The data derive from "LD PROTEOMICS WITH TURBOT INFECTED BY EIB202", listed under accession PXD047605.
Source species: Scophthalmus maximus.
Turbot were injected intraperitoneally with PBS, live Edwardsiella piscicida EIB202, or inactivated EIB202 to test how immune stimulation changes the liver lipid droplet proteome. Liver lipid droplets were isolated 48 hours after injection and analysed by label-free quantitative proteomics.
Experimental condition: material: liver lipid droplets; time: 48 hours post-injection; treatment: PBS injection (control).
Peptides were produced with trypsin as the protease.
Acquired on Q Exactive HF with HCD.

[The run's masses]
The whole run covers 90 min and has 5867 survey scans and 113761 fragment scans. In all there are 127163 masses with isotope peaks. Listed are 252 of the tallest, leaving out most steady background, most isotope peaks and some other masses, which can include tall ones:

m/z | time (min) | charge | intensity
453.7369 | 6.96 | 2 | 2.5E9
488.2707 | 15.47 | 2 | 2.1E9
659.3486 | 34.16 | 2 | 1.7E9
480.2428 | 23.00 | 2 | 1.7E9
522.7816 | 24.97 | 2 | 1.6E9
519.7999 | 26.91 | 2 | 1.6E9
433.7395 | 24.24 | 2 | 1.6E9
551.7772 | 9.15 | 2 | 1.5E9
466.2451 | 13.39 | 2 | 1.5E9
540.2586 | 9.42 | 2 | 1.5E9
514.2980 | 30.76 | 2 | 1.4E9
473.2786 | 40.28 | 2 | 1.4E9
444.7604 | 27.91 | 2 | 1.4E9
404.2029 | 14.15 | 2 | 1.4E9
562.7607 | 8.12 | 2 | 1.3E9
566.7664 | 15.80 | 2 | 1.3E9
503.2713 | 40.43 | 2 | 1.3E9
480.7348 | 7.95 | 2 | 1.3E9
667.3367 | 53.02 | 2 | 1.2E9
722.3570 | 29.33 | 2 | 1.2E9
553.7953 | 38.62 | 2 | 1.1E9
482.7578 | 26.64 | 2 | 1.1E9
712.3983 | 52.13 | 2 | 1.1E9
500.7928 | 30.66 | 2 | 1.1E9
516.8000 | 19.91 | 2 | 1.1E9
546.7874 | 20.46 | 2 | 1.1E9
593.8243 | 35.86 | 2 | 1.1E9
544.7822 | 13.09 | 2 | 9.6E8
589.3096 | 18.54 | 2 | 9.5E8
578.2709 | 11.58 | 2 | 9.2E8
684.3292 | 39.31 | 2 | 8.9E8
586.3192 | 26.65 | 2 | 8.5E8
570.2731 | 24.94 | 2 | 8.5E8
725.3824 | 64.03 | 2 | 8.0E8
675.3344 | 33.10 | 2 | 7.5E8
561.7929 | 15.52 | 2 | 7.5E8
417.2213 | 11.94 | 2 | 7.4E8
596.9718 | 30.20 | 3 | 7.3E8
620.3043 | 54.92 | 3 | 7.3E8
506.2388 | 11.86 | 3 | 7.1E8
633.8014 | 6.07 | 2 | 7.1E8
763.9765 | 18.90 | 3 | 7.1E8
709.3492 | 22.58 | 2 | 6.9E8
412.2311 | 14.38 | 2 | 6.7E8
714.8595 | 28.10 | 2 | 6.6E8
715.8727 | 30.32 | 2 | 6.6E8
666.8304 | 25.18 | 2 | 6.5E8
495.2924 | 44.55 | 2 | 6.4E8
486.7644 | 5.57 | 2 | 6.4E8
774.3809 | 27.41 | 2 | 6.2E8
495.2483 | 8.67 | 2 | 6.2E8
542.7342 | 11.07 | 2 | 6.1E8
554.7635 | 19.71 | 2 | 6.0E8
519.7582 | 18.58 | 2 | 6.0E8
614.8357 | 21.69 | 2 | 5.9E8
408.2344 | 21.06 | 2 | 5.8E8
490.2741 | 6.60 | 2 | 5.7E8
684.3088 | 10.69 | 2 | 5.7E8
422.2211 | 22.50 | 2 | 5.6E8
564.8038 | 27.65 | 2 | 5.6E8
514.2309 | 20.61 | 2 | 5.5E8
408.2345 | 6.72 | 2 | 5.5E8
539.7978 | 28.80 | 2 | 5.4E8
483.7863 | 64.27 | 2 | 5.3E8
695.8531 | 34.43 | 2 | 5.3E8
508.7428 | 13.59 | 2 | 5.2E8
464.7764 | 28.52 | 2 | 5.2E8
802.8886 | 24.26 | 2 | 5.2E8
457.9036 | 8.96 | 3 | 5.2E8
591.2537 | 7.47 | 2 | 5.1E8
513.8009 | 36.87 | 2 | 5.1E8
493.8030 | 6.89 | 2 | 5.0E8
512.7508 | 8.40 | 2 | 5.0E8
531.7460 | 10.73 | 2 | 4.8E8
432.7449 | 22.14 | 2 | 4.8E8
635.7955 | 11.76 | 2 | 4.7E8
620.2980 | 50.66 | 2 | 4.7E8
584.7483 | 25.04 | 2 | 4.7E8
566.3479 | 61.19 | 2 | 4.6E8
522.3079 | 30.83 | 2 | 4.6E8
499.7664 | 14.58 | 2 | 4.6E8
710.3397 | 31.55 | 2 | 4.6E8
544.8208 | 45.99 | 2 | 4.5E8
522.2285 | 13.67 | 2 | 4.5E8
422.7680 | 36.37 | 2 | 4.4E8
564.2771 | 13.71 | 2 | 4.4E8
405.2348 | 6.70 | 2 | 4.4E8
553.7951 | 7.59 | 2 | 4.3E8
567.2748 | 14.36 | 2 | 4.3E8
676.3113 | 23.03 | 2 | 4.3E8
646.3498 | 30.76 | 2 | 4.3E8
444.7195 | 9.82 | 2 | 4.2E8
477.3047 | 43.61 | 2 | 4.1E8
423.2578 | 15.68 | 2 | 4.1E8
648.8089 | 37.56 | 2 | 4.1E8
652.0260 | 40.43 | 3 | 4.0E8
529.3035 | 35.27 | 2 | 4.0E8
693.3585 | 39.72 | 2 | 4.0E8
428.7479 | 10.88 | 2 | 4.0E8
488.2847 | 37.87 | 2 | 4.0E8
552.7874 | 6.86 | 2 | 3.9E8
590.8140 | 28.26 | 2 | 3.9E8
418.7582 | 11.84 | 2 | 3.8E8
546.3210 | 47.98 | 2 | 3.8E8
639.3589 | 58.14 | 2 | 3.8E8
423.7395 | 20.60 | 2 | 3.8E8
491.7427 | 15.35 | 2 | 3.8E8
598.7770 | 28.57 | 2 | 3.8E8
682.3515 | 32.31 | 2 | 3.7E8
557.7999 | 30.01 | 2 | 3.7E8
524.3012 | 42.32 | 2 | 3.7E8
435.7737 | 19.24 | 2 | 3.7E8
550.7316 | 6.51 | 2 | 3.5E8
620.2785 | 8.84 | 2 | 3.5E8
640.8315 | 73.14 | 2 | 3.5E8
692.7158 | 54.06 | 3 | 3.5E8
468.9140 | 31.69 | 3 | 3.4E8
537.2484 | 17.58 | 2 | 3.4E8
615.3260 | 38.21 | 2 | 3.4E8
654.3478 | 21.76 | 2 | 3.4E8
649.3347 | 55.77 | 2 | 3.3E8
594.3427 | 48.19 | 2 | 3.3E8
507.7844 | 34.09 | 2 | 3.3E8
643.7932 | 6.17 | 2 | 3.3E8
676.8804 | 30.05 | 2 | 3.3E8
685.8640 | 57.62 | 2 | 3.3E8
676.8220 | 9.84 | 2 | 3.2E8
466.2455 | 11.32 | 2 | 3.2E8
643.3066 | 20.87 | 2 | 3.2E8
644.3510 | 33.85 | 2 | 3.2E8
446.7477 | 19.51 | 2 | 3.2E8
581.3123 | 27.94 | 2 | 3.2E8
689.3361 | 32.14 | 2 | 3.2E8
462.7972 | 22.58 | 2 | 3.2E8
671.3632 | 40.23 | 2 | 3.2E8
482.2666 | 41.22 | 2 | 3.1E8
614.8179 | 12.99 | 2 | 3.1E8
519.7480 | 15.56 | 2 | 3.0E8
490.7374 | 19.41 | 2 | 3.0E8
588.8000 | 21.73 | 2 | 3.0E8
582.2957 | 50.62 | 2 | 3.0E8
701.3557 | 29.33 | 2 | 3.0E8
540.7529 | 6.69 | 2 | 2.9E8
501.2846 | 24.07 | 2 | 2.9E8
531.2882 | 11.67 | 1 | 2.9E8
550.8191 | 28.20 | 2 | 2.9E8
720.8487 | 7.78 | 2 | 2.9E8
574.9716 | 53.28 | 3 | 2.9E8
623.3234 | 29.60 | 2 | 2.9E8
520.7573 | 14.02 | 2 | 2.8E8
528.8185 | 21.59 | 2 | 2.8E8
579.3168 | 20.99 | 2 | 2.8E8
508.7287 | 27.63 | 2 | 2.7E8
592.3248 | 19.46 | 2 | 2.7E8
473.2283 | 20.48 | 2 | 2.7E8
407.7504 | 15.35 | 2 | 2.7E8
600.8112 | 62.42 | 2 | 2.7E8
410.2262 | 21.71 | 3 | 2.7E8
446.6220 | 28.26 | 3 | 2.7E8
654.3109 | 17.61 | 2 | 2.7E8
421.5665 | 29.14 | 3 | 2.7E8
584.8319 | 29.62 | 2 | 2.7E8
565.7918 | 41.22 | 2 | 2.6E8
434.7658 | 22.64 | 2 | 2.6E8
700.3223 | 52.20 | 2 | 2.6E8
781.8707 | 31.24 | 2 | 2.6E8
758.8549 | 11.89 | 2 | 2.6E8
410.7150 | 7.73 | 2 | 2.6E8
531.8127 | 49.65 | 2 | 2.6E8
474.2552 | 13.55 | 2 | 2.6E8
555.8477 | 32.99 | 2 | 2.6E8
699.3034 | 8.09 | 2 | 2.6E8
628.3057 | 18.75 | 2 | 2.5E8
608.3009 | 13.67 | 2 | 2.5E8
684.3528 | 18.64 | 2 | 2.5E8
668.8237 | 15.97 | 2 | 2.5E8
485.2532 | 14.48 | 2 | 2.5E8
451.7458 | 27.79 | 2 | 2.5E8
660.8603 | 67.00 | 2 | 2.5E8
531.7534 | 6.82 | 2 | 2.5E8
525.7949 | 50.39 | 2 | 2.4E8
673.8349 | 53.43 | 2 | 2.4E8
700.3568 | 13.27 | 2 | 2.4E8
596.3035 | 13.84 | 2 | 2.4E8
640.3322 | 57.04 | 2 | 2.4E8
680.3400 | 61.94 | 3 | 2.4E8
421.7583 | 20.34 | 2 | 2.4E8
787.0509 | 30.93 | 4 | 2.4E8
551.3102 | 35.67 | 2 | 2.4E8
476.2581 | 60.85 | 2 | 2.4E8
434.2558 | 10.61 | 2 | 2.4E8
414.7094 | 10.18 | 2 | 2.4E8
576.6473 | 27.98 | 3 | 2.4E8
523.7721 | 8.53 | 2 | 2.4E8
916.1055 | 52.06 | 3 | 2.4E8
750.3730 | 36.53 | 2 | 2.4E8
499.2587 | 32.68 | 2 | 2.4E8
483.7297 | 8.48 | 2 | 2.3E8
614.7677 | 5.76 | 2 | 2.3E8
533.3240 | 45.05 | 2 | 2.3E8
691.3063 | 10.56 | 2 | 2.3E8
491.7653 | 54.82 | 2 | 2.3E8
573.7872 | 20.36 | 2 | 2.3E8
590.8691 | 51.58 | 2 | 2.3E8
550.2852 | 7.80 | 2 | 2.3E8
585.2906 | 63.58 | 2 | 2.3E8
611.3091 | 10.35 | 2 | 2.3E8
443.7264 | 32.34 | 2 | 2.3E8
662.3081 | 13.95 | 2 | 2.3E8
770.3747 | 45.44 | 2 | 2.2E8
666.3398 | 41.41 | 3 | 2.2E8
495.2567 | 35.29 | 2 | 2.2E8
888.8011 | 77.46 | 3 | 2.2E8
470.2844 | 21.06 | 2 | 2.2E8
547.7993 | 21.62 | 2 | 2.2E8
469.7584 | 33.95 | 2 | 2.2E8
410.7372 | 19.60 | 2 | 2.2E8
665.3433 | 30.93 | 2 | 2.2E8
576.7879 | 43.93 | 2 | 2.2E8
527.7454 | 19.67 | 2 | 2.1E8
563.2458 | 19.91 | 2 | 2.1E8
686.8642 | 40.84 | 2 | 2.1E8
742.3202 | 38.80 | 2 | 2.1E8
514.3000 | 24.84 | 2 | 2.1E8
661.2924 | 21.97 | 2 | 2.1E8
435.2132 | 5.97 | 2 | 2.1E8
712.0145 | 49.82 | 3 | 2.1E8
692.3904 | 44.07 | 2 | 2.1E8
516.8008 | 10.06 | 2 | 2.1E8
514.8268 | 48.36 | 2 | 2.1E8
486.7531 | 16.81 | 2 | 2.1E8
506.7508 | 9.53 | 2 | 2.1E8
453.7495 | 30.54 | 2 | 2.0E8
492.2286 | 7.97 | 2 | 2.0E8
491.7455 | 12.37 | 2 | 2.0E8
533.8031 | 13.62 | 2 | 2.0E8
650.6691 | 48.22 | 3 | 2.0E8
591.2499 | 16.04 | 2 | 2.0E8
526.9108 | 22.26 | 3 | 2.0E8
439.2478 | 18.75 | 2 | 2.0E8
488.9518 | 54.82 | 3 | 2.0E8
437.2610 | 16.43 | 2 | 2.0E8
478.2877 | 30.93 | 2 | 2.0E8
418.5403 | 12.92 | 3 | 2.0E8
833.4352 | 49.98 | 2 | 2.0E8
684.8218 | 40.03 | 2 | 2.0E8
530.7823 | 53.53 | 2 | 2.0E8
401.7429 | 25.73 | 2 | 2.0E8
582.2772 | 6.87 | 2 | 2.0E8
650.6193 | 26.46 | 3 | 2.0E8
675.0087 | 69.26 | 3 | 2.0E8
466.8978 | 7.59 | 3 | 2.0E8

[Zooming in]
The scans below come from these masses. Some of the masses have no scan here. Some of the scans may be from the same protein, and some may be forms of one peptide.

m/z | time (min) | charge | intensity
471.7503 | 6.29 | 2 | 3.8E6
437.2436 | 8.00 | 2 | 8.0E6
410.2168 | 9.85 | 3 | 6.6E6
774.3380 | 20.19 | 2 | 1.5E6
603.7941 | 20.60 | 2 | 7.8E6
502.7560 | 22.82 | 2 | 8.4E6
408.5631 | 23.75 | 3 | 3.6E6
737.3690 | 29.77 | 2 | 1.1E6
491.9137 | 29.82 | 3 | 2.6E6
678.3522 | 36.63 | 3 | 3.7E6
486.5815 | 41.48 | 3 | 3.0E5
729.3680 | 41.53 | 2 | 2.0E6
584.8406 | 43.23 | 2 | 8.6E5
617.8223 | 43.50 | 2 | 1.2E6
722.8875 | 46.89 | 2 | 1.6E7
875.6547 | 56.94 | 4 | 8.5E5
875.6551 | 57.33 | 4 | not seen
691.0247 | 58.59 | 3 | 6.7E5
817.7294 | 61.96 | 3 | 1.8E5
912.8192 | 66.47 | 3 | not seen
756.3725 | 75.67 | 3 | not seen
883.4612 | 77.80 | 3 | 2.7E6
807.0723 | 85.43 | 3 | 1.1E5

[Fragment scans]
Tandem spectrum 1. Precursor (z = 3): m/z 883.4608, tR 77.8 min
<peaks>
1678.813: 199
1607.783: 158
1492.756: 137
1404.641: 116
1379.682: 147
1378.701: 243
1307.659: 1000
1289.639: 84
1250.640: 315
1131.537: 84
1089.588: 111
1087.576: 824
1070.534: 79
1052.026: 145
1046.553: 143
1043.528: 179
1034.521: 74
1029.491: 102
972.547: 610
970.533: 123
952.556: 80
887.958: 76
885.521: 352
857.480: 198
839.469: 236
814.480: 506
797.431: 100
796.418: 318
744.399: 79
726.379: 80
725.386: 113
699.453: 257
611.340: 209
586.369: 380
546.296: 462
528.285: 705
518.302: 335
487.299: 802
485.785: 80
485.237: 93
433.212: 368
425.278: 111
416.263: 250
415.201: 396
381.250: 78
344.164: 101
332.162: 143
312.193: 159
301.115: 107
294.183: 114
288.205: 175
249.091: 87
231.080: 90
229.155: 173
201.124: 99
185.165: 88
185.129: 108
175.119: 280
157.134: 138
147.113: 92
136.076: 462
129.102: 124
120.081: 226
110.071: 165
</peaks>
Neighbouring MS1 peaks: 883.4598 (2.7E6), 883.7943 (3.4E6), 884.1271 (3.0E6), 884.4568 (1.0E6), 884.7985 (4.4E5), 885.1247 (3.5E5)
First choice: ALM[Oxidation]TLPTIIADNAGYDSADLVAQLR
How sure: confident
From: T-complex protein 1 subunit beta (SMAX5B_016944, A0A2U9B3D6)
Interpreted peaks: 175.119 (y1), 288.205 (y2), 416.263 (y3), 487.299 (y4), 586.369 (y5), 699.453 (y6), 814.480 (y7), 885.521 (y8), 972.547 (y9), 1087.576 (y10), 1250.640 (y11), 1307.659 (y12), 1378.701 (y13), 1492.756 (y14), 1607.783 (y15), 1678.813 (y16), 185.129 (b2), 332.162 (b3), 433.212 (b4), 546.296 (b5), 744.399 (b7), 857.480 (b8), 1289.639 (y12-H2O), 1043.528 (y20-NH3++), 415.201 (b4-H2O), 528.285 (b5-H2O), 726.379 (b7-H2O), 839.469 (b8-H2O), 952.556 (b9-H2O), 157.134 (a2), 518.302 (a5), 231.080 (int M[Oxidation]T-H2O), 249.091 (int M[Oxidation]T), 294.183 (int TLP-H2O), 301.115 (int ADN), 312.193 (int TLP), 425.278 (int LPTI), 611.340 (int PTIIAD), 136.076 (imm(Y))

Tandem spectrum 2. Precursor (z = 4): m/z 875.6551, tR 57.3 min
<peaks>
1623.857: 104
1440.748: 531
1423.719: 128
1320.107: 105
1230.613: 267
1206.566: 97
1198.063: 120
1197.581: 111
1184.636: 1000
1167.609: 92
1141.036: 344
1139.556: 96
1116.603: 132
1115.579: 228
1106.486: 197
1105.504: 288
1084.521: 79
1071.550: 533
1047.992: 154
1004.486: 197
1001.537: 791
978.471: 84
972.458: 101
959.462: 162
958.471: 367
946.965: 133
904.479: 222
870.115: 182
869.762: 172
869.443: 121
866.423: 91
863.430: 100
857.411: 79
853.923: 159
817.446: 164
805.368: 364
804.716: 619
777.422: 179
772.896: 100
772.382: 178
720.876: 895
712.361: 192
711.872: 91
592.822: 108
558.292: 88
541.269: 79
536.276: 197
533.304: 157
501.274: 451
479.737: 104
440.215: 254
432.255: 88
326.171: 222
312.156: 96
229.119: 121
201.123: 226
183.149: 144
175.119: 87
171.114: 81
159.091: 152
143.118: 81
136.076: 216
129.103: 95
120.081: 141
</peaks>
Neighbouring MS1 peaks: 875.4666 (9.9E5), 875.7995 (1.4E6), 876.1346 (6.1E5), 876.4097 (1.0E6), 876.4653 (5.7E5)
First choice: EVTSGVTSTDELADSDWYYQIHSHLEYTPR
How sure: fairly confident
From: Ig-like domain-containing protein (LOC118285121, A0A8D2ZPD0)
Interpreted peaks: 175.119 (y1), 536.276 (y4), 1139.556 (y9), 772.382 (y12++), 853.923 (y13++), 946.965 (y14++), 1004.486 (y15++), 1047.992 (y16++), 1105.504 (y17++), 1141.036 (y18++), 1197.581 (y19++), 229.119 (b2), 1106.486 (b11), 312.156 (b3-H2O), 201.123 (a2), 136.076 (imm(Y)), 159.091 (imm(W))
Further peaks fit a co-eluting peptide: MGLANKDEVLLPLDNPSGNITGTVR, charge 3, m/z 875.46; its peaks: 432.255 (y4), 533.304 (y5), 958.471 (b9), 1001.537 (y10), 1071.550 (b10), 1115.579 (y11), 1184.636 (b11), 1230.613 (y12), 1440.748 (y14)

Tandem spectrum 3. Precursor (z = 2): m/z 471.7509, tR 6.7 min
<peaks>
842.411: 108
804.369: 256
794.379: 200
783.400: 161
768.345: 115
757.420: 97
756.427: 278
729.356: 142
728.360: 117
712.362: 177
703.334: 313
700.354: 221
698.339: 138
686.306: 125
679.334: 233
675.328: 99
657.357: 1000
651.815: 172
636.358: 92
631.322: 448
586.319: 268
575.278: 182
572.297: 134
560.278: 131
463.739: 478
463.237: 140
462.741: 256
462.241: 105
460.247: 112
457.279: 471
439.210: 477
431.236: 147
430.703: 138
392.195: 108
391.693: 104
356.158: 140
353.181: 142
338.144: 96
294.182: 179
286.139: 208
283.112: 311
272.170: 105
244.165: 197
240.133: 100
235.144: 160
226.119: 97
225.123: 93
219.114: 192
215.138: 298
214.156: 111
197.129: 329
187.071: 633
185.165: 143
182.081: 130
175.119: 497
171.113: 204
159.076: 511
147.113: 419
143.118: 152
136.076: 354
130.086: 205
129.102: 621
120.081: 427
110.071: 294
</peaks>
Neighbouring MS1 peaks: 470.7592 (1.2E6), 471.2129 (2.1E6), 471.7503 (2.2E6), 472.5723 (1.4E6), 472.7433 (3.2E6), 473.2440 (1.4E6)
First choice: DAVAEPAAAK
How sure: leaning
From: Putative MARCKS-related protein-like (SMAX5B_003449, A0A2U9CM13), if the peptide is right
Interpreted peaks: 147.113 (y1), 457.279 (y5), 586.319 (y6), 657.357 (y7), 756.427 (y8), 187.071 (b2), 286.139 (b3), 129.102 (y1-H2O), 130.086 (y1-NH3), 159.076 (a2), 462.741 (precursor-H2O++), 463.237 (precursor-NH3++), 240.133 (int PAA)

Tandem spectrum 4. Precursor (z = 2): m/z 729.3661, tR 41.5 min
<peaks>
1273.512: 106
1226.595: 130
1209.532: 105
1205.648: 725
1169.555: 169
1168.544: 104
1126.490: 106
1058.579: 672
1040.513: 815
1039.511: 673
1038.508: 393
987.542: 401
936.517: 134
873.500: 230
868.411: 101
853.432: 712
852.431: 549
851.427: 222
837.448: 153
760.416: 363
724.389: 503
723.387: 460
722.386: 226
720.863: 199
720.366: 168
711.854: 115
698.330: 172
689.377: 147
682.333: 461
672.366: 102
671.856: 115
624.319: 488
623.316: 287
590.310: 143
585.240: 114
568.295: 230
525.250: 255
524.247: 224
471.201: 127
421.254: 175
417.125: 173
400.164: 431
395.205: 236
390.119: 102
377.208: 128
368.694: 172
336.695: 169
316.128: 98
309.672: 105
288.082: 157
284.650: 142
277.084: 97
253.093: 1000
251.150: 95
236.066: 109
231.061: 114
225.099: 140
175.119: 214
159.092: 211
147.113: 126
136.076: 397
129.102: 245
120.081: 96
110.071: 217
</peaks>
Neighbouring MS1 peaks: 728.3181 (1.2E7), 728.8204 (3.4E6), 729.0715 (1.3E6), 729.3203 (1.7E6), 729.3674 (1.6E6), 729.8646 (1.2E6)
First choice: DHFANLAVNAVMR
How sure: fairly confident
From: T-complex protein 1 subunit beta (SMAX5B_016944, A0A2U9B3D6)
Interpreted peaks: 175.119 (y1), 590.310 (y5), 689.377 (y6), 760.416 (y7), 873.500 (y8), 987.542 (y9), 1058.579 (y10), 1205.648 (y11), 671.856 (y12++), 253.093 (b2), 400.164 (b3), 471.201 (b4), 585.240 (b5), 698.330 (b6), 225.099 (a2), 720.366 (precursor-H2O++), 720.863 (precursor-NH3++), 110.071 (imm(H)), 120.081 (imm(F))

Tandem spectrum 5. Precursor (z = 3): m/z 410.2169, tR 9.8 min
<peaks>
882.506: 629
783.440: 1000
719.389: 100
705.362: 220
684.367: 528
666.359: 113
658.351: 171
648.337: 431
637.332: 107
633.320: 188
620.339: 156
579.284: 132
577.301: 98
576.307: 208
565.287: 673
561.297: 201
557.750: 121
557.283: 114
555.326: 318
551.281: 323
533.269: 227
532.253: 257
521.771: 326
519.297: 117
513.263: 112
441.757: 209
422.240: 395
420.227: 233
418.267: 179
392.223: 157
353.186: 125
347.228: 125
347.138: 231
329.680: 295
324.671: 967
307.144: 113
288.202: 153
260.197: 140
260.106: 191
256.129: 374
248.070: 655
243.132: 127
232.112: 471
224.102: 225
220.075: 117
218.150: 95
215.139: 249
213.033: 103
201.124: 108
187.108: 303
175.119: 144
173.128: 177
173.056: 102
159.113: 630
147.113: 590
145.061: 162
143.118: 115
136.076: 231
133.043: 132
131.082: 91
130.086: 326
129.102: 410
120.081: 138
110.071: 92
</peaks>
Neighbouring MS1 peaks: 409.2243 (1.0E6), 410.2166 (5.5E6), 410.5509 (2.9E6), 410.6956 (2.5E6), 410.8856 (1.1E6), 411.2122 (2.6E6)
First choice: VSC[Carbamidomethyl]VVEHASLK
How sure: confident
From: Ig-like domain-containing protein (LOC118285121, A0A8D2ZPD0)
Interpreted peaks: 147.113 (y1), 260.197 (y2), 347.228 (y3), 418.267 (y4), 555.326 (y5), 684.367 (y6), 783.440 (y7), 392.223 (y7++), 882.506 (y8), 441.757 (y8++), 521.771 (y9++), 565.287 (y10++), 187.108 (b2), 347.138 (b3), 129.102 (y1-H2O), 130.086 (y1-NH3), 201.124 (y4-NH3++), 666.359 (y6-H2O), 513.263 (y9-NH3++), 159.113 (a2), 220.075 (int SC[Carbamidomethyl]-CO), 232.112 (int C[Carbamidomethyl]V-CO), 248.070 (int SC[Carbamidomethyl]), 260.106 (int C[Carbamidomethyl]V), 110.071 (imm(H)), 133.043 (imm(C(cam)))
Further peaks fit a co-eluting peptide: DGPEGFAK, charge 2, m/z 410.70; its peaks: 173.056 (b2), 218.150 (y2), 422.240 (y4), 551.281 (y5), 648.337 (y6), 705.362 (y7)

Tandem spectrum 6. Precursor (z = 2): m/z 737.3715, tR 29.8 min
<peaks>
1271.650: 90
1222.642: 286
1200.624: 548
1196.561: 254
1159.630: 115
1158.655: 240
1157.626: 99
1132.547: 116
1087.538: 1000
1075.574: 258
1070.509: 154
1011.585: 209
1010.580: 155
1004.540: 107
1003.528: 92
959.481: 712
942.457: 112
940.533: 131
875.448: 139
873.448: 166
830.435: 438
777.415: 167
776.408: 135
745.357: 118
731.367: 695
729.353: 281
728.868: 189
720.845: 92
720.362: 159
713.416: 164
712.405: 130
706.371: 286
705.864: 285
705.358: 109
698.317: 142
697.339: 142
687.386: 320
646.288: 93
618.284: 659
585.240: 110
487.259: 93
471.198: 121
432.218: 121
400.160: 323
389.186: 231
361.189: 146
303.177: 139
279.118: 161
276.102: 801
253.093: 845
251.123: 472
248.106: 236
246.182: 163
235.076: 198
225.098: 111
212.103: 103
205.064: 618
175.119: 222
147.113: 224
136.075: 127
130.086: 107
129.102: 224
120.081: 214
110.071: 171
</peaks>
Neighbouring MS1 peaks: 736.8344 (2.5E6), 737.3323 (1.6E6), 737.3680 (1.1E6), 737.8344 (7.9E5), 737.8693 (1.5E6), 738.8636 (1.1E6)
Against scan 4, this peptide measures about 16.01 Da heavier. Recurring here: scan 4's b2, b3, b4, b5, b6 and y1.
First choice: DHFANLAVNAVM[Oxidation]R
How sure: fairly confident
From: T-complex protein 1 subunit beta (SMAX5B_016944, A0A2U9B3D6)
Interpreted peaks: 175.119 (y1), 776.408 (y7), 1003.528 (y9), 253.093 (b2), 400.160 (b3), 471.198 (b4), 585.240 (b5), 698.317 (b6), 712.405 (y7-CH4SO), 225.098 (a2), 110.071 (imm(H)), 120.081 (imm(F)), 1004.540 (y9 isotope)

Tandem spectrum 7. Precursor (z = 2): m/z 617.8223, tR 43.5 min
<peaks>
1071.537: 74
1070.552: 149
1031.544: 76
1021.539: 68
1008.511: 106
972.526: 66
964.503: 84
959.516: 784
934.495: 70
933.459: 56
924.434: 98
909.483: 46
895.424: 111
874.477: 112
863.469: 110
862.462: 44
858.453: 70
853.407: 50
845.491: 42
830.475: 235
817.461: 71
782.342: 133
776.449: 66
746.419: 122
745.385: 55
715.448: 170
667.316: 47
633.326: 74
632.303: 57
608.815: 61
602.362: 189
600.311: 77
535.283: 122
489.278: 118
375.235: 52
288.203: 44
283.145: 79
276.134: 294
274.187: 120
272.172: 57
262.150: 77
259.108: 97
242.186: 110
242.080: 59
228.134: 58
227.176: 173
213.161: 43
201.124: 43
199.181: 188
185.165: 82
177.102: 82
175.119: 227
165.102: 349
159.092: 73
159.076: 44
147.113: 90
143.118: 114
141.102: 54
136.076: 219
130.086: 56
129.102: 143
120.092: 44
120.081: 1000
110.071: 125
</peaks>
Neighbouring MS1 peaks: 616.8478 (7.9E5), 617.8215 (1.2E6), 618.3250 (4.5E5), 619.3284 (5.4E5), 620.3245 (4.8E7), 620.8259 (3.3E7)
First choice: FQEDLLNISR
How sure: confident
From: T-complex protein 1 subunit beta (SMAX5B_016944, A0A2U9B3D6)
Interpreted peaks: 175.119 (y1), 262.150 (y2), 375.235 (y3), 489.278 (y4), 602.362 (y5), 715.448 (y6), 830.475 (y7), 959.516 (y8), 276.134 (b2), 1070.552 (y9-NH3), 535.283 (y9-H2O++), 259.108 (b2-NH3), 608.815 (precursor-H2O++), 199.181 (int LL-CO), 201.124 (int IS), 227.176 (int LL), 228.134 (int LN), 120.081 (imm(F))

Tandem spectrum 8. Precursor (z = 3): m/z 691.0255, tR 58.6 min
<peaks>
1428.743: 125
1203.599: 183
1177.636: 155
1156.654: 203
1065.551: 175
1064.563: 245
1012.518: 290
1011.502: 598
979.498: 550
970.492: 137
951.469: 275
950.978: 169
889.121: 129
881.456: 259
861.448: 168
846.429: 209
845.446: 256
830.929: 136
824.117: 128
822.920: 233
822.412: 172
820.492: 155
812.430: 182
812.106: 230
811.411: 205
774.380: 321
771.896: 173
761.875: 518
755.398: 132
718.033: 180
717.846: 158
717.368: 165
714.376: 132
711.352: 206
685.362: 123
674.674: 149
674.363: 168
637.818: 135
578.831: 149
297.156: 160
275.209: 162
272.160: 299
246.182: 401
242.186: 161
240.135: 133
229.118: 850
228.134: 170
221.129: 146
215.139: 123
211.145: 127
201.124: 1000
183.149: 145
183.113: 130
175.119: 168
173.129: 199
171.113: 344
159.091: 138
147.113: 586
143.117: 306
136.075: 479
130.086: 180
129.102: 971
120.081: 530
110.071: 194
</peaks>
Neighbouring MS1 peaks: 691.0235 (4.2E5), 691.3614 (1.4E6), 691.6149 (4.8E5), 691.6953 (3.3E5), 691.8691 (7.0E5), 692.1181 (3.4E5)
First choice: LGGSLTDSYLDEGFLLDKK
How sure: confident
From: T-complex protein 1 subunit beta (SMAX5B_016944, A0A2U9B3D6)
Interpreted peaks: 147.113 (y1), 275.209 (y2), 820.492 (y7), 1064.563 (y9), 1177.636 (y10), 714.376 (y12++), 771.896 (y13++), 822.412 (y14++), 950.978 (y17++), 979.498 (y18++), 171.113 (b2), 228.134 (b3), 129.102 (y1-H2O), 130.086 (y1-NH3), 970.492 (y18-H2O++), 297.156 (b4-H2O), 143.117 (a2), 120.081 (imm(F)), 136.075 (imm(Y)), 822.920 (y14++ isotope)

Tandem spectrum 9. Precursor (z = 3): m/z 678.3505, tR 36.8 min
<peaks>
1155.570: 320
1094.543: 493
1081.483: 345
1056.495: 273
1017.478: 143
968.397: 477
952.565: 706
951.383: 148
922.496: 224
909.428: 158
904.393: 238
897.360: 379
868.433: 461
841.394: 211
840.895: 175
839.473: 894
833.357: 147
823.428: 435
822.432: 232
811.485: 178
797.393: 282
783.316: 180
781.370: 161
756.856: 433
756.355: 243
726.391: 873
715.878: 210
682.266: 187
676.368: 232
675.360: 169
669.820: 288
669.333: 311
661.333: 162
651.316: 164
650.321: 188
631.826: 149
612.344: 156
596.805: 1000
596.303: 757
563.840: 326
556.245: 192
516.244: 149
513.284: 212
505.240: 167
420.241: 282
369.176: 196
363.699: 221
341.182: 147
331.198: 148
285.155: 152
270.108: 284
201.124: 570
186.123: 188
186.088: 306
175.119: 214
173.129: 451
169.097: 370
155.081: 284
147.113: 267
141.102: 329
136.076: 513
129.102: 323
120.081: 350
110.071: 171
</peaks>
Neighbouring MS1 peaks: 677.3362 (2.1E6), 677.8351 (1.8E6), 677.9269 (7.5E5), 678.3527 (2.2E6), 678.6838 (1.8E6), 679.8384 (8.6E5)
First choice: RLENVNILIANTGM[Oxidation]DTDK
How sure: confident
From: T-complex protein 1 subunit beta (SMAX5B_016944, A0A2U9B3D6)
Interpreted peaks: 147.113 (y1), 682.266 (y6), 783.316 (y7), 897.360 (y8), 968.397 (y9), 1081.483 (y10), 513.284 (b4), 612.344 (b5), 726.391 (b6), 363.699 (b6++), 839.473 (b7), 420.241 (b7++), 952.565 (b8), 129.102 (y1-H2O), 833.357 (y8-CH4SO), 951.383 (y9-NH3), 1017.478 (y10-CH4SO)

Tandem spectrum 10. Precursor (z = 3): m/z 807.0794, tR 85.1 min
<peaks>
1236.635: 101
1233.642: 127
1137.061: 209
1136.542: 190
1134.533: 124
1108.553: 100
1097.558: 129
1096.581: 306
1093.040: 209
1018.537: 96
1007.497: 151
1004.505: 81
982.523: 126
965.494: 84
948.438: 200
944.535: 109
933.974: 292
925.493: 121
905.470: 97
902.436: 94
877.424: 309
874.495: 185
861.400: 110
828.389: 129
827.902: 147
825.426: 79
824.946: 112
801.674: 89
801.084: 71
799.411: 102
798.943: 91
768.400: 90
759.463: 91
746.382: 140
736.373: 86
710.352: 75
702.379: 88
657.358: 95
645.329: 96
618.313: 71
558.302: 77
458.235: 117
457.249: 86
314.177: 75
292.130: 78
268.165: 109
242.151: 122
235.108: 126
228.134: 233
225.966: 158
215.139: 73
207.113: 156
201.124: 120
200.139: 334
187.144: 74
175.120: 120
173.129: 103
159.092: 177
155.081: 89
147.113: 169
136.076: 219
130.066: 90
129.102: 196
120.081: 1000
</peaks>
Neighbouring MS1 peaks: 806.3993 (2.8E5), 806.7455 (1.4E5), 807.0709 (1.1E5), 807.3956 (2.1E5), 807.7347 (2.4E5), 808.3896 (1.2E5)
First choice: no confident match

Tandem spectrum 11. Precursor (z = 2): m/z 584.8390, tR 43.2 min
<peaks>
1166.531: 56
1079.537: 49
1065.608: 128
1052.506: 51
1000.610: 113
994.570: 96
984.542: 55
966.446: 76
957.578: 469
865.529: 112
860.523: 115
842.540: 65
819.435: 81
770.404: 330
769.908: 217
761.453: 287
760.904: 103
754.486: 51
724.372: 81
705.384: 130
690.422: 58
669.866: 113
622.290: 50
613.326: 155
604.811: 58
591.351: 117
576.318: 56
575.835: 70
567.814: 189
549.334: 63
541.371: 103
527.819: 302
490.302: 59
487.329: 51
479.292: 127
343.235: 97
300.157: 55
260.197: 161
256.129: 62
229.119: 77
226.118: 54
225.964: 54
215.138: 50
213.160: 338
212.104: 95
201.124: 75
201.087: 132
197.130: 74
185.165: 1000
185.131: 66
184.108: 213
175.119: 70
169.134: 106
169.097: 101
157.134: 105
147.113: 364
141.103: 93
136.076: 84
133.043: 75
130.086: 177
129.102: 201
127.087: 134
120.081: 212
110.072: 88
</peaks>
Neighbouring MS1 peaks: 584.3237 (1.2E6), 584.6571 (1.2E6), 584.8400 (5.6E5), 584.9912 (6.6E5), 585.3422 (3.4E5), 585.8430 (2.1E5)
First choice: NPPVAVTFPVK
How sure: confident
From: C3H1-type domain-containing protein (F2P81_002005, A0A6A4TCY0)
Interpreted peaks: 147.113 (y1), 343.235 (y3), 490.302 (y4), 591.351 (y5), 690.422 (y6), 761.453 (y7), 860.523 (y8), 957.578 (y9), 479.292 (y9++), 527.819 (y10++), 212.104 (b2), 129.102 (y1-H2O), 130.086 (y1-NH3), 184.108 (a2), 575.835 (precursor-H2O++), 120.081 (imm(F))
Further peaks fit a co-eluting peptide: APSATSIPAILK, charge 2, m/z 584.85; its peaks: 169.097 (b2), 256.129 (b3), 260.197 (y2), 541.371 (y5), 842.540 (y8), 1000.610 (y10)

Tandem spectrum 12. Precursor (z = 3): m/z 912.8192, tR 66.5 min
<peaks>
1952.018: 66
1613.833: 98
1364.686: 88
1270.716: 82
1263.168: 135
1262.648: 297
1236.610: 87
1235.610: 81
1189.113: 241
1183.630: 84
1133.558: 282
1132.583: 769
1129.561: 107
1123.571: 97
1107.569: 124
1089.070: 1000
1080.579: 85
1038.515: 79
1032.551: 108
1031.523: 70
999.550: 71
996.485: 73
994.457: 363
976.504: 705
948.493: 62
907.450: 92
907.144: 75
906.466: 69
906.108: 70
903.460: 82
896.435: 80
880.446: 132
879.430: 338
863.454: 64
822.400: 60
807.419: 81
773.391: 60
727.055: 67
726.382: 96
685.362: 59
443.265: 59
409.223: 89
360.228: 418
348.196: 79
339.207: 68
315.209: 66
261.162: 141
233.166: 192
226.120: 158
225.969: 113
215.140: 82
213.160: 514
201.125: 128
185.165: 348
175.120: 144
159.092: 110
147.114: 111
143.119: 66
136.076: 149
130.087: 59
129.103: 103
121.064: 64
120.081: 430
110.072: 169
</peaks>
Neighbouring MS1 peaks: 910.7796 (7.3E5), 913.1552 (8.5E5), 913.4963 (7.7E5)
First choice: VLFLSPQPQLHLQQLN[Deamidated]GGLQDAYR
How sure: confident
From: C3H1-type domain-containing protein (F2P81_002005, A0A6A4TCY0)
Interpreted peaks: 175.120 (y1), 409.223 (y3), 822.400 (y7), 879.430 (y8), 994.457 (y9), 1235.610 (y11), 1613.833 (y14), 807.419 (y14++), 1952.018 (y17), 976.504 (y17++), 1089.070 (y19++), 1132.583 (y20++), 1189.113 (y21++), 1262.648 (y22++), 213.160 (b2), 360.228 (b3), 1031.523 (y18-H2O++), 1123.571 (y20-H2O++), 185.165 (a2), 907.144 (precursor-NH3+++), 201.125 (int LS), 226.120 (int PQ), 233.166 (int LF-CO), 261.162 (int LF), 339.207 (int PQL), 110.072 (imm(H)), 120.081 (imm(F)), 136.076 (imm(Y)), 1236.610 (y11 isotope)

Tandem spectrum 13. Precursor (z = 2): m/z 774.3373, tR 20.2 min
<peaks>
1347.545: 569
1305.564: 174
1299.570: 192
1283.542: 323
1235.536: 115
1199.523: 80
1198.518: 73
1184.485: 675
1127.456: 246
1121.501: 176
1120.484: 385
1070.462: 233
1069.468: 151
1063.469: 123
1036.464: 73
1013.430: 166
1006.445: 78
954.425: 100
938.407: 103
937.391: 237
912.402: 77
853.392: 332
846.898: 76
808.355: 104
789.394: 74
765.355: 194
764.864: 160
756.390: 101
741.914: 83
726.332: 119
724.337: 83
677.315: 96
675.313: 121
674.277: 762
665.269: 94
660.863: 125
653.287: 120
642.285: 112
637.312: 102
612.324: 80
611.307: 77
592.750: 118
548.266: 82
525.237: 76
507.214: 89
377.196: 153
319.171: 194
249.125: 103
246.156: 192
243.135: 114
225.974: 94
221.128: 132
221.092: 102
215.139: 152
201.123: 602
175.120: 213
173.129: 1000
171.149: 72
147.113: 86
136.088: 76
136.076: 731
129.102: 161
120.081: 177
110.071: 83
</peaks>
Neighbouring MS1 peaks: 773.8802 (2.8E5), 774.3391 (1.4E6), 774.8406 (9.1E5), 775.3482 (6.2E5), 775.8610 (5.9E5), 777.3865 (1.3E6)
First choice: TVYGGGC[Carbamidomethyl]SEM[Oxidation]LMAR
How sure: fairly confident
From: T-complex protein 1 subunit beta (SMAX5B_016944, A0A2U9B3D6)
Interpreted peaks: 175.120 (y1), 246.156 (y2), 377.196 (y3), 637.312 (y5), 853.392 (y7), 1013.430 (y8), 507.214 (y8++), 1070.462 (y9), 1127.456 (y10), 1184.485 (y11), 592.750 (y11++), 1347.545 (y12), 674.277 (y12++), 201.123 (b2), 789.394 (y7-CH4SO), 1006.445 (y9-CH4SO), 1063.469 (y10-CH4SO), 1120.484 (y11-CH4SO), 1283.542 (y12-CH4SO), 665.269 (y12-H2O++), 173.129 (a2), 221.092 (int YG), 136.076 (imm(Y))
Further peaks fit a co-eluting peptide: FTTEDEVDYTAEK, charge 2, m/z 774.34; its peaks: 147.113 (y1), 249.125 (b2), 611.307 (y5), 726.332 (y6), 1069.468 (y9), 1198.518 (y10)

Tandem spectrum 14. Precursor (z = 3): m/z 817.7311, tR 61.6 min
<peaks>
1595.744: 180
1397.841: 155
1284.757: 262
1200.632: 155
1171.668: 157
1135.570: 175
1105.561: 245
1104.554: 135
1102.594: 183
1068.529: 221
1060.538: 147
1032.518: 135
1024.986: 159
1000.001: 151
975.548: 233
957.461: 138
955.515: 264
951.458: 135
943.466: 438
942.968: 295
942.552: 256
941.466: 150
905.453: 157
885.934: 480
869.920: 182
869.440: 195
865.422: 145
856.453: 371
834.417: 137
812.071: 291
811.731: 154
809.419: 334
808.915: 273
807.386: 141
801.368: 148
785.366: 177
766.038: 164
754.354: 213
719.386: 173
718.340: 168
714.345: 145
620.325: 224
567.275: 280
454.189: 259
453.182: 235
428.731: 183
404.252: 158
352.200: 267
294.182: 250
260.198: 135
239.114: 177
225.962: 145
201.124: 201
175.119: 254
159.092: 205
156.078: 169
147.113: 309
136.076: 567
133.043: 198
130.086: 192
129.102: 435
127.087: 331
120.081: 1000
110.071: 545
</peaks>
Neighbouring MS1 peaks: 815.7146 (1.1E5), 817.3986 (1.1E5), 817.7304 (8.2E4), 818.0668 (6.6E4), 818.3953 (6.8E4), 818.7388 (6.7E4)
First choice: GVC[Carbamidomethyl]HIFASFNDTFVHVTDLSGK
How sure: confident
From: Small ribosomal subunit protein uS11 (F2P81_024876, A0A6A4RRV3)
Interpreted peaks: 147.113 (y1), 404.252 (y4), 620.325 (y6), 719.386 (y7), 856.453 (y8), 428.731 (y8++), 955.515 (y9), 1102.594 (y10), 869.440 (y16++), 942.968 (y17++), 454.189 (b4), 567.275 (b5), 714.345 (b6), 785.366 (b7), 1595.744 (b14), 130.086 (y1-NH3), 129.102 (a2), 811.731 (precursor-H2O+++), 110.071 (imm(H)), 120.081 (imm(F)), 133.043 (imm(C(cam))), 812.071 (precursor-H2O+++ isotope), 943.466 (y17++ isotope)

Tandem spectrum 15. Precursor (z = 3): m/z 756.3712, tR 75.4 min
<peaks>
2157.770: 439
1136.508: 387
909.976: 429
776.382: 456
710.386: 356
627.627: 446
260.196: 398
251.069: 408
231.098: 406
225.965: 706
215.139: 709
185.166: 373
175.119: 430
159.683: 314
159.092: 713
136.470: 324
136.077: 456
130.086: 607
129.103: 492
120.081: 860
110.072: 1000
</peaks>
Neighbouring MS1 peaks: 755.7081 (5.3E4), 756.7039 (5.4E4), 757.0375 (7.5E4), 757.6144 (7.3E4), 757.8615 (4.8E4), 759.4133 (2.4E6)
First choice: not identified

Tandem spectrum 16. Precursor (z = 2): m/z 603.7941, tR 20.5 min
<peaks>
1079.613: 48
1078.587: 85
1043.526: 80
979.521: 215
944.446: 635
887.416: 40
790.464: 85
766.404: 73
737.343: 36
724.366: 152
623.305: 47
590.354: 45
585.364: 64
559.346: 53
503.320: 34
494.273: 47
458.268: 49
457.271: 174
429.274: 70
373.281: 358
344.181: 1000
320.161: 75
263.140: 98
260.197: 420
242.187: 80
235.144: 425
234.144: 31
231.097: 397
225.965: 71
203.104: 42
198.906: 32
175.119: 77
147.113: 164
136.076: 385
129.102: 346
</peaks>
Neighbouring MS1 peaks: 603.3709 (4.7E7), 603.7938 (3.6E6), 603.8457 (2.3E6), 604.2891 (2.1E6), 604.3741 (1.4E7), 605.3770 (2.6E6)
First choice: YVGYTEYGVR
How sure: confident
From: Ig-like domain-containing protein (LOC118285121, A0A8D2ZPD0)
Interpreted peaks: 175.119 (y1), 494.273 (y4), 724.366 (y6), 887.416 (y7), 944.446 (y8), 1043.526 (y9), 263.140 (b2), 320.161 (b3), 235.144 (a2), 136.076 (imm(Y))

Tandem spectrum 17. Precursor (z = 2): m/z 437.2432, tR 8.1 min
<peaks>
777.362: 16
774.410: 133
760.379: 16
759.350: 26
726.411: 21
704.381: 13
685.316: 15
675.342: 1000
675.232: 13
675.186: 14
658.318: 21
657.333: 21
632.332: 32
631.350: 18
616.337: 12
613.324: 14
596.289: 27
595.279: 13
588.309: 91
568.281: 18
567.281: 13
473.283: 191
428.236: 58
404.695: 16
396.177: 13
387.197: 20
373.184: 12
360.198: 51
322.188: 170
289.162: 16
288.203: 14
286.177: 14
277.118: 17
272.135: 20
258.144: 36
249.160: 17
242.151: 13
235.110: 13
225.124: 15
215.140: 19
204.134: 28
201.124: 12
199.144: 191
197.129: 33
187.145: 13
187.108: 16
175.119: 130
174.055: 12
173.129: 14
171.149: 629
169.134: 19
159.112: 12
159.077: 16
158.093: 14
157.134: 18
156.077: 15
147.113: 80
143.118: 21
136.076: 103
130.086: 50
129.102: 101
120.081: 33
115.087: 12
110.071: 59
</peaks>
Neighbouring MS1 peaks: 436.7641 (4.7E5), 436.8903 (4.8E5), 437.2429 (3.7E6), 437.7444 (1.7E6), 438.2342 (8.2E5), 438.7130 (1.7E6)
First choice: VVSDLANR
How sure: confident
From: T-complex protein 1 subunit beta (SMAX5B_016944, A0A2U9B3D6)
Interpreted peaks: 175.119 (y1), 289.162 (y2), 360.198 (y3), 473.283 (y4), 588.309 (y5), 675.342 (y6), 774.410 (y7), 199.144 (b2), 286.177 (b3), 158.093 (y1-NH3), 272.135 (y2-NH3), 657.333 (y6-H2O), 658.318 (y6-NH3), 171.149 (a2), 428.236 (precursor-H2O++), 159.112 (int VS-CO), 187.108 (int VS)

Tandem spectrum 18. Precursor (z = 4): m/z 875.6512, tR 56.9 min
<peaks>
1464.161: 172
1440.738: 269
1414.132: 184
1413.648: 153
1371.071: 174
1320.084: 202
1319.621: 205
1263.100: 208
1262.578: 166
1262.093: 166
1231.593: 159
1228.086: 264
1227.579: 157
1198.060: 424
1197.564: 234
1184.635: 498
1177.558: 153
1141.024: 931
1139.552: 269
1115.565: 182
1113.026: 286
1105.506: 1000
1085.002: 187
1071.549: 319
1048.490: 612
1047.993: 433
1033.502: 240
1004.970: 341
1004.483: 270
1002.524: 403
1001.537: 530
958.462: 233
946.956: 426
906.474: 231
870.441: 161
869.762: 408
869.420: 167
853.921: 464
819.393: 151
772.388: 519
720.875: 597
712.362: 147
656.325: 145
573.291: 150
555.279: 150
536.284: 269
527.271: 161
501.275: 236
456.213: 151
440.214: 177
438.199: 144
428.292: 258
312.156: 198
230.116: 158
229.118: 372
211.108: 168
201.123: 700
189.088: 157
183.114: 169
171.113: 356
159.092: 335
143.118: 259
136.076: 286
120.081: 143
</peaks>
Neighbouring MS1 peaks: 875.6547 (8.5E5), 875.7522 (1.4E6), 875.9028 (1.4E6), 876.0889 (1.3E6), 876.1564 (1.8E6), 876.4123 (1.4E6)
Same precursor as scan 2 and at about the same time. Shared peaks include scan 2's y12++, y13++, y14++, y15++, y16++, y17++, y18++ and y19++.
First choice: EVTSGVTSTDELADSDWYYQIHSHLEYTPR
How sure: confident
From: Ig-like domain-containing protein (LOC118285121, A0A8D2ZPD0)
Interpreted peaks: 536.284 (y4), 1139.552 (y9), 772.388 (y12++), 853.921 (y13++), 946.956 (y14++), 1004.483 (y15++), 1047.993 (y16++), 1105.506 (y17++), 1141.024 (y18++), 1197.564 (y19++), 1262.093 (y20++), 1319.621 (y21++), 1413.648 (y23++), 1464.161 (y24++), 229.118 (b2), 573.291 (b6), 211.108 (b2-H2O), 312.156 (b3-H2O), 456.213 (b5-H2O), 555.279 (b6-H2O), 656.325 (b7-H2O), 201.123 (a2), 189.088 (int TS), 136.076 (imm(Y)), 159.092 (imm(W)), 1048.490 (y16++ isotope), 1198.060 (y19++ isotope)

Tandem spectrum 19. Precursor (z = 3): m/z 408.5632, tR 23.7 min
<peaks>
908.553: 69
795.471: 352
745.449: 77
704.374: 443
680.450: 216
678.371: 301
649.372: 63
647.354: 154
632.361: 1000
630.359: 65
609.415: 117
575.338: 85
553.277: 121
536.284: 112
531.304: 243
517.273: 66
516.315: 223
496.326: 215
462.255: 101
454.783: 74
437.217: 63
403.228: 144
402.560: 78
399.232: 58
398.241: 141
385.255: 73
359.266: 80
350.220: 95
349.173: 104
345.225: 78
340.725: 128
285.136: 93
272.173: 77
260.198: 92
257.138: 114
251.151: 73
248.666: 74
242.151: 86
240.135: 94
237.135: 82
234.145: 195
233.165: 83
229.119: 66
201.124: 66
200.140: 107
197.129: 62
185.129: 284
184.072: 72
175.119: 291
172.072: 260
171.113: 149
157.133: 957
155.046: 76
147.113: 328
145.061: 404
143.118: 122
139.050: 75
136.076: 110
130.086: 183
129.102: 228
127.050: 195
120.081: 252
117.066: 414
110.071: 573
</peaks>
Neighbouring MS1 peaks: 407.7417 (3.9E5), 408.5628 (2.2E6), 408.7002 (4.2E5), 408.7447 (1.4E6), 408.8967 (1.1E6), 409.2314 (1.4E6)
First choice: GSGNLDAIHVIK
How sure: confident
From: T-complex protein 1 subunit beta (SMAX5B_016944, A0A2U9B3D6)
Interpreted peaks: 147.113 (y1), 260.198 (y2), 359.266 (y3), 496.326 (y4), 248.666 (y4++), 609.415 (y5), 680.450 (y6), 340.725 (y6++), 795.471 (y7), 398.241 (y7++), 908.553 (y8), 454.783 (y8++), 145.061 (b2), 129.102 (y1-H2O), 130.086 (y1-NH3), 531.304 (y10-H2O++), 127.050 (b2-H2O), 184.072 (b3-H2O), 117.066 (a2), 402.560 (precursor-H2O+++), 350.220 (int IHV), 437.217 (int DAIH), 110.071 (imm(H))
Further peaks fit a co-eluting peptide: ALGLIDSK, charge 2, m/z 408.74; its peaks: 185.129 (b2), 234.145 (y2), 242.151 (b3), 349.173 (y3), 462.255 (y4), 575.338 (y5), 632.361 (y6), 745.449 (y7)

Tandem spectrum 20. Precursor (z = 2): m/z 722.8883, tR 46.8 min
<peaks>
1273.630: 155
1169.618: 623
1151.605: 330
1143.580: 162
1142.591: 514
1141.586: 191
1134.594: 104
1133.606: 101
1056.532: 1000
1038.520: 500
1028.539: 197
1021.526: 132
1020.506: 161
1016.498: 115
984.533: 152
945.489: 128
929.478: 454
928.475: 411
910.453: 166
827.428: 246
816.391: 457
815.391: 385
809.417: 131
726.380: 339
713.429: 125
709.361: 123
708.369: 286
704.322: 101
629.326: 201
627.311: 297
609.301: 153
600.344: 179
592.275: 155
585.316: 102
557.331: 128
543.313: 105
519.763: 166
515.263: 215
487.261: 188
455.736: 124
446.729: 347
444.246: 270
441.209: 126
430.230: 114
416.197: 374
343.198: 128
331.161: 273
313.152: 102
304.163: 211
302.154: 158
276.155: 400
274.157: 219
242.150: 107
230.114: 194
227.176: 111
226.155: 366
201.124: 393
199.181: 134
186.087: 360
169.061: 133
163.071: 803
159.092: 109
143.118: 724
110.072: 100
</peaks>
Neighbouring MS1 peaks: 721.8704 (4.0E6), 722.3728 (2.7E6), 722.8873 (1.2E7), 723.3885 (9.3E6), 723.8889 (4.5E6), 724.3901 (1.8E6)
First choice: GQGPTSVVTTQIISG
How sure: confident
From: Putative placenta-specific 8 protein-like (SMAX5B_001440, A0A2U9B0X5)
Interpreted peaks: 163.071 (y2), 276.155 (y3), 186.087 (b2), 441.209 (b5), 627.311 (b7), 726.380 (b8), 827.428 (b9), 928.475 (b10), 1056.532 (b11), 1169.618 (b12), 169.061 (b2-NH3), 609.301 (b7-H2O), 708.369 (b8-H2O), 809.417 (b9-H2O), 1038.520 (b11-H2O), 1151.605 (b12-H2O), 1028.539 (a11), 199.181 (int II-CO), 201.124 (int VT), 227.176 (int II), 230.114 (int TQ), 242.150 (int QI), 313.152 (int TTQ-H2O), 331.161 (int TTQ), 343.198 (int TQI), 430.230 (int VTTQ), 444.246 (int TTQI), 929.478 (b10 isotope)

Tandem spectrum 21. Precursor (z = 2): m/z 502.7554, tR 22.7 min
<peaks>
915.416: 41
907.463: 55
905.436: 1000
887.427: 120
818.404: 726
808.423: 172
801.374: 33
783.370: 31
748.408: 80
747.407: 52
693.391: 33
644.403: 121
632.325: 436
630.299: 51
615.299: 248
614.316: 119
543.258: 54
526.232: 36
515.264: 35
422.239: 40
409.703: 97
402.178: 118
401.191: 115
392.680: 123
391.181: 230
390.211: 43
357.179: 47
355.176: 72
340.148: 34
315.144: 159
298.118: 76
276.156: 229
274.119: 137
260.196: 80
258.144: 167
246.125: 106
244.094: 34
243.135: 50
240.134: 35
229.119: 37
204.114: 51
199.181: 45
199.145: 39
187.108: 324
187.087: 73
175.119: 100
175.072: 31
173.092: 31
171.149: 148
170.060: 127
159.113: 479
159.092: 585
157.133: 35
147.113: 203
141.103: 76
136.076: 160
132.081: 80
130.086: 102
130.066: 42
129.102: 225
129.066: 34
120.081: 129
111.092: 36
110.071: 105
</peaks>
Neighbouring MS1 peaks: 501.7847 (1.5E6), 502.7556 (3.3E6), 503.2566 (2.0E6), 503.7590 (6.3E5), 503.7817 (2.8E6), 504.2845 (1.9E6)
First choice: VSWQIDEK
How sure: fairly confident
From: Ig-like domain-containing protein (LOC118285121, A0A8D2ZPD0)
Interpreted peaks: 147.113 (y1), 276.156 (y2), 391.181 (y3), 632.325 (y5), 818.404 (y6), 409.703 (y6++), 905.436 (y7), 187.108 (b2), 129.102 (y1-H2O), 130.086 (y1-NH3), 258.144 (y2-H2O), 614.316 (y5-H2O), 615.299 (y5-NH3), 801.374 (y6-NH3), 401.191 (y6-NH3++), 887.427 (y7-H2O), 355.176 (b3-H2O), 159.113 (a2), 229.119 (int ID), 246.125 (int SW-CO), 274.119 (int SW), 315.144 (int WQ), 357.179 (int QID), 402.178 (int SWQ), 515.264 (int SWQI), 543.258 (int WQID), 159.092 (imm(W))

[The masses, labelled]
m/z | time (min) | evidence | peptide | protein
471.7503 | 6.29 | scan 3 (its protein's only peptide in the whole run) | DAVAEPAAAK (uncertain) | Putative MARCKS-related protein-like (A0A2U9CM13), if the peptide is right (rests on one peptide)
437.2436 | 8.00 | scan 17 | VVSDLANR | T-complex protein 1 subunit beta (A0A2U9B3D6)
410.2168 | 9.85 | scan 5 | VSC[Carbamidomethyl]VVEHASLK | Ig-like domain-containing protein (A0A8D2ZPD0)
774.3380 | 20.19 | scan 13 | TVYGGGC[Carbamidomethyl]SEM[Oxidation]LMAR | T-complex protein 1 subunit beta (A0A2U9B3D6)
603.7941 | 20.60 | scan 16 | YVGYTEYGVR | Ig-like domain-containing protein (A0A8D2ZPD0)
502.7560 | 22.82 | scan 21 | VSWQIDEK | Ig-like domain-containing protein (A0A8D2ZPD0)
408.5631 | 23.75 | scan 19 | GSGNLDAIHVIK | T-complex protein 1 subunit beta (A0A2U9B3D6)
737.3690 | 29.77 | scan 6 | DHFANLAVNAVM[Oxidation]R | T-complex protein 1 subunit beta (A0A2U9B3D6)
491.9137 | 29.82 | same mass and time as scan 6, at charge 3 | DHFANLAVNAVM[Oxidation]R | T-complex protein 1 subunit beta (A0A2U9B3D6)
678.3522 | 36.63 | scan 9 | RLENVNILIANTGM[Oxidation]DTDK | T-complex protein 1 subunit beta (A0A2U9B3D6)
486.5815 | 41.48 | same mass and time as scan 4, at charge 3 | DHFANLAVNAVMR | T-complex protein 1 subunit beta (A0A2U9B3D6)
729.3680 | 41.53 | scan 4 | DHFANLAVNAVMR | T-complex protein 1 subunit beta (A0A2U9B3D6)
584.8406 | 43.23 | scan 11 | NPPVAVTFPVK | C3H1-type domain-containing protein (A0A6A4TCY0)
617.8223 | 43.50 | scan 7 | FQEDLLNISR | T-complex protein 1 subunit beta (A0A2U9B3D6)
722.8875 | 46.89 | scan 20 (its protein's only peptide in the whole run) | GQGPTSVVTTQIISG | Putative placenta-specific 8 protein-like (A0A2U9B0X5) (rests on one peptide)
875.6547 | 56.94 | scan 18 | EVTSGVTSTDELADSDWYYQIHSHLEYTPR | Ig-like domain-containing protein (A0A8D2ZPD0)
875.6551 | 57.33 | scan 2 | EVTSGVTSTDELADSDWYYQIHSHLEYTPR | Ig-like domain-containing protein (A0A8D2ZPD0)
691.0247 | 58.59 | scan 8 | LGGSLTDSYLDEGFLLDKK | T-complex protein 1 subunit beta (A0A2U9B3D6)
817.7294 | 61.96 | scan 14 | GVC[Carbamidomethyl]HIFASFNDTFVHVTDLSGK | Small ribosomal subunit protein uS11 (A0A6A4RRV3)
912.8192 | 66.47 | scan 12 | VLFLSPQPQLHLQQLN[Deamidated]GGLQDAYR | C3H1-type domain-containing protein (A0A6A4TCY0)
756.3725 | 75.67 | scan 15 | unknown | -
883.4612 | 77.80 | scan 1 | ALM[Oxidation]TLPTIIADNAGYDSADLVAQLR | T-complex protein 1 subunit beta (A0A2U9B3D6)
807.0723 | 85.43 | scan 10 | unknown | -

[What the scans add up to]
- Scans 1, 4, 6, 7, 8, 9, 13, 17 and 19: 8 peptides of T-complex protein 1 subunit beta (SMAX5B_016944, A0A2U9B3D6). These scans cover residues 155-164, 177-189, 192-203, 205-223, 231-248, 406-427 and 442-466 of its 535 residues.
- Scans 2, 5, 16, 18 and 21: 4 peptides of Ig-like domain-containing protein (LOC118285121, A0A8D2ZPD0). These scans cover residues 62-71, 144-181 and 186-196 of its 249 residues.
- Scans 11 and 12: 2 peptides of C3H1-type domain-containing protein (F2P81_002005, A0A6A4TCY0). These scans cover residues 551-561 and 569-592 of its 667 residues.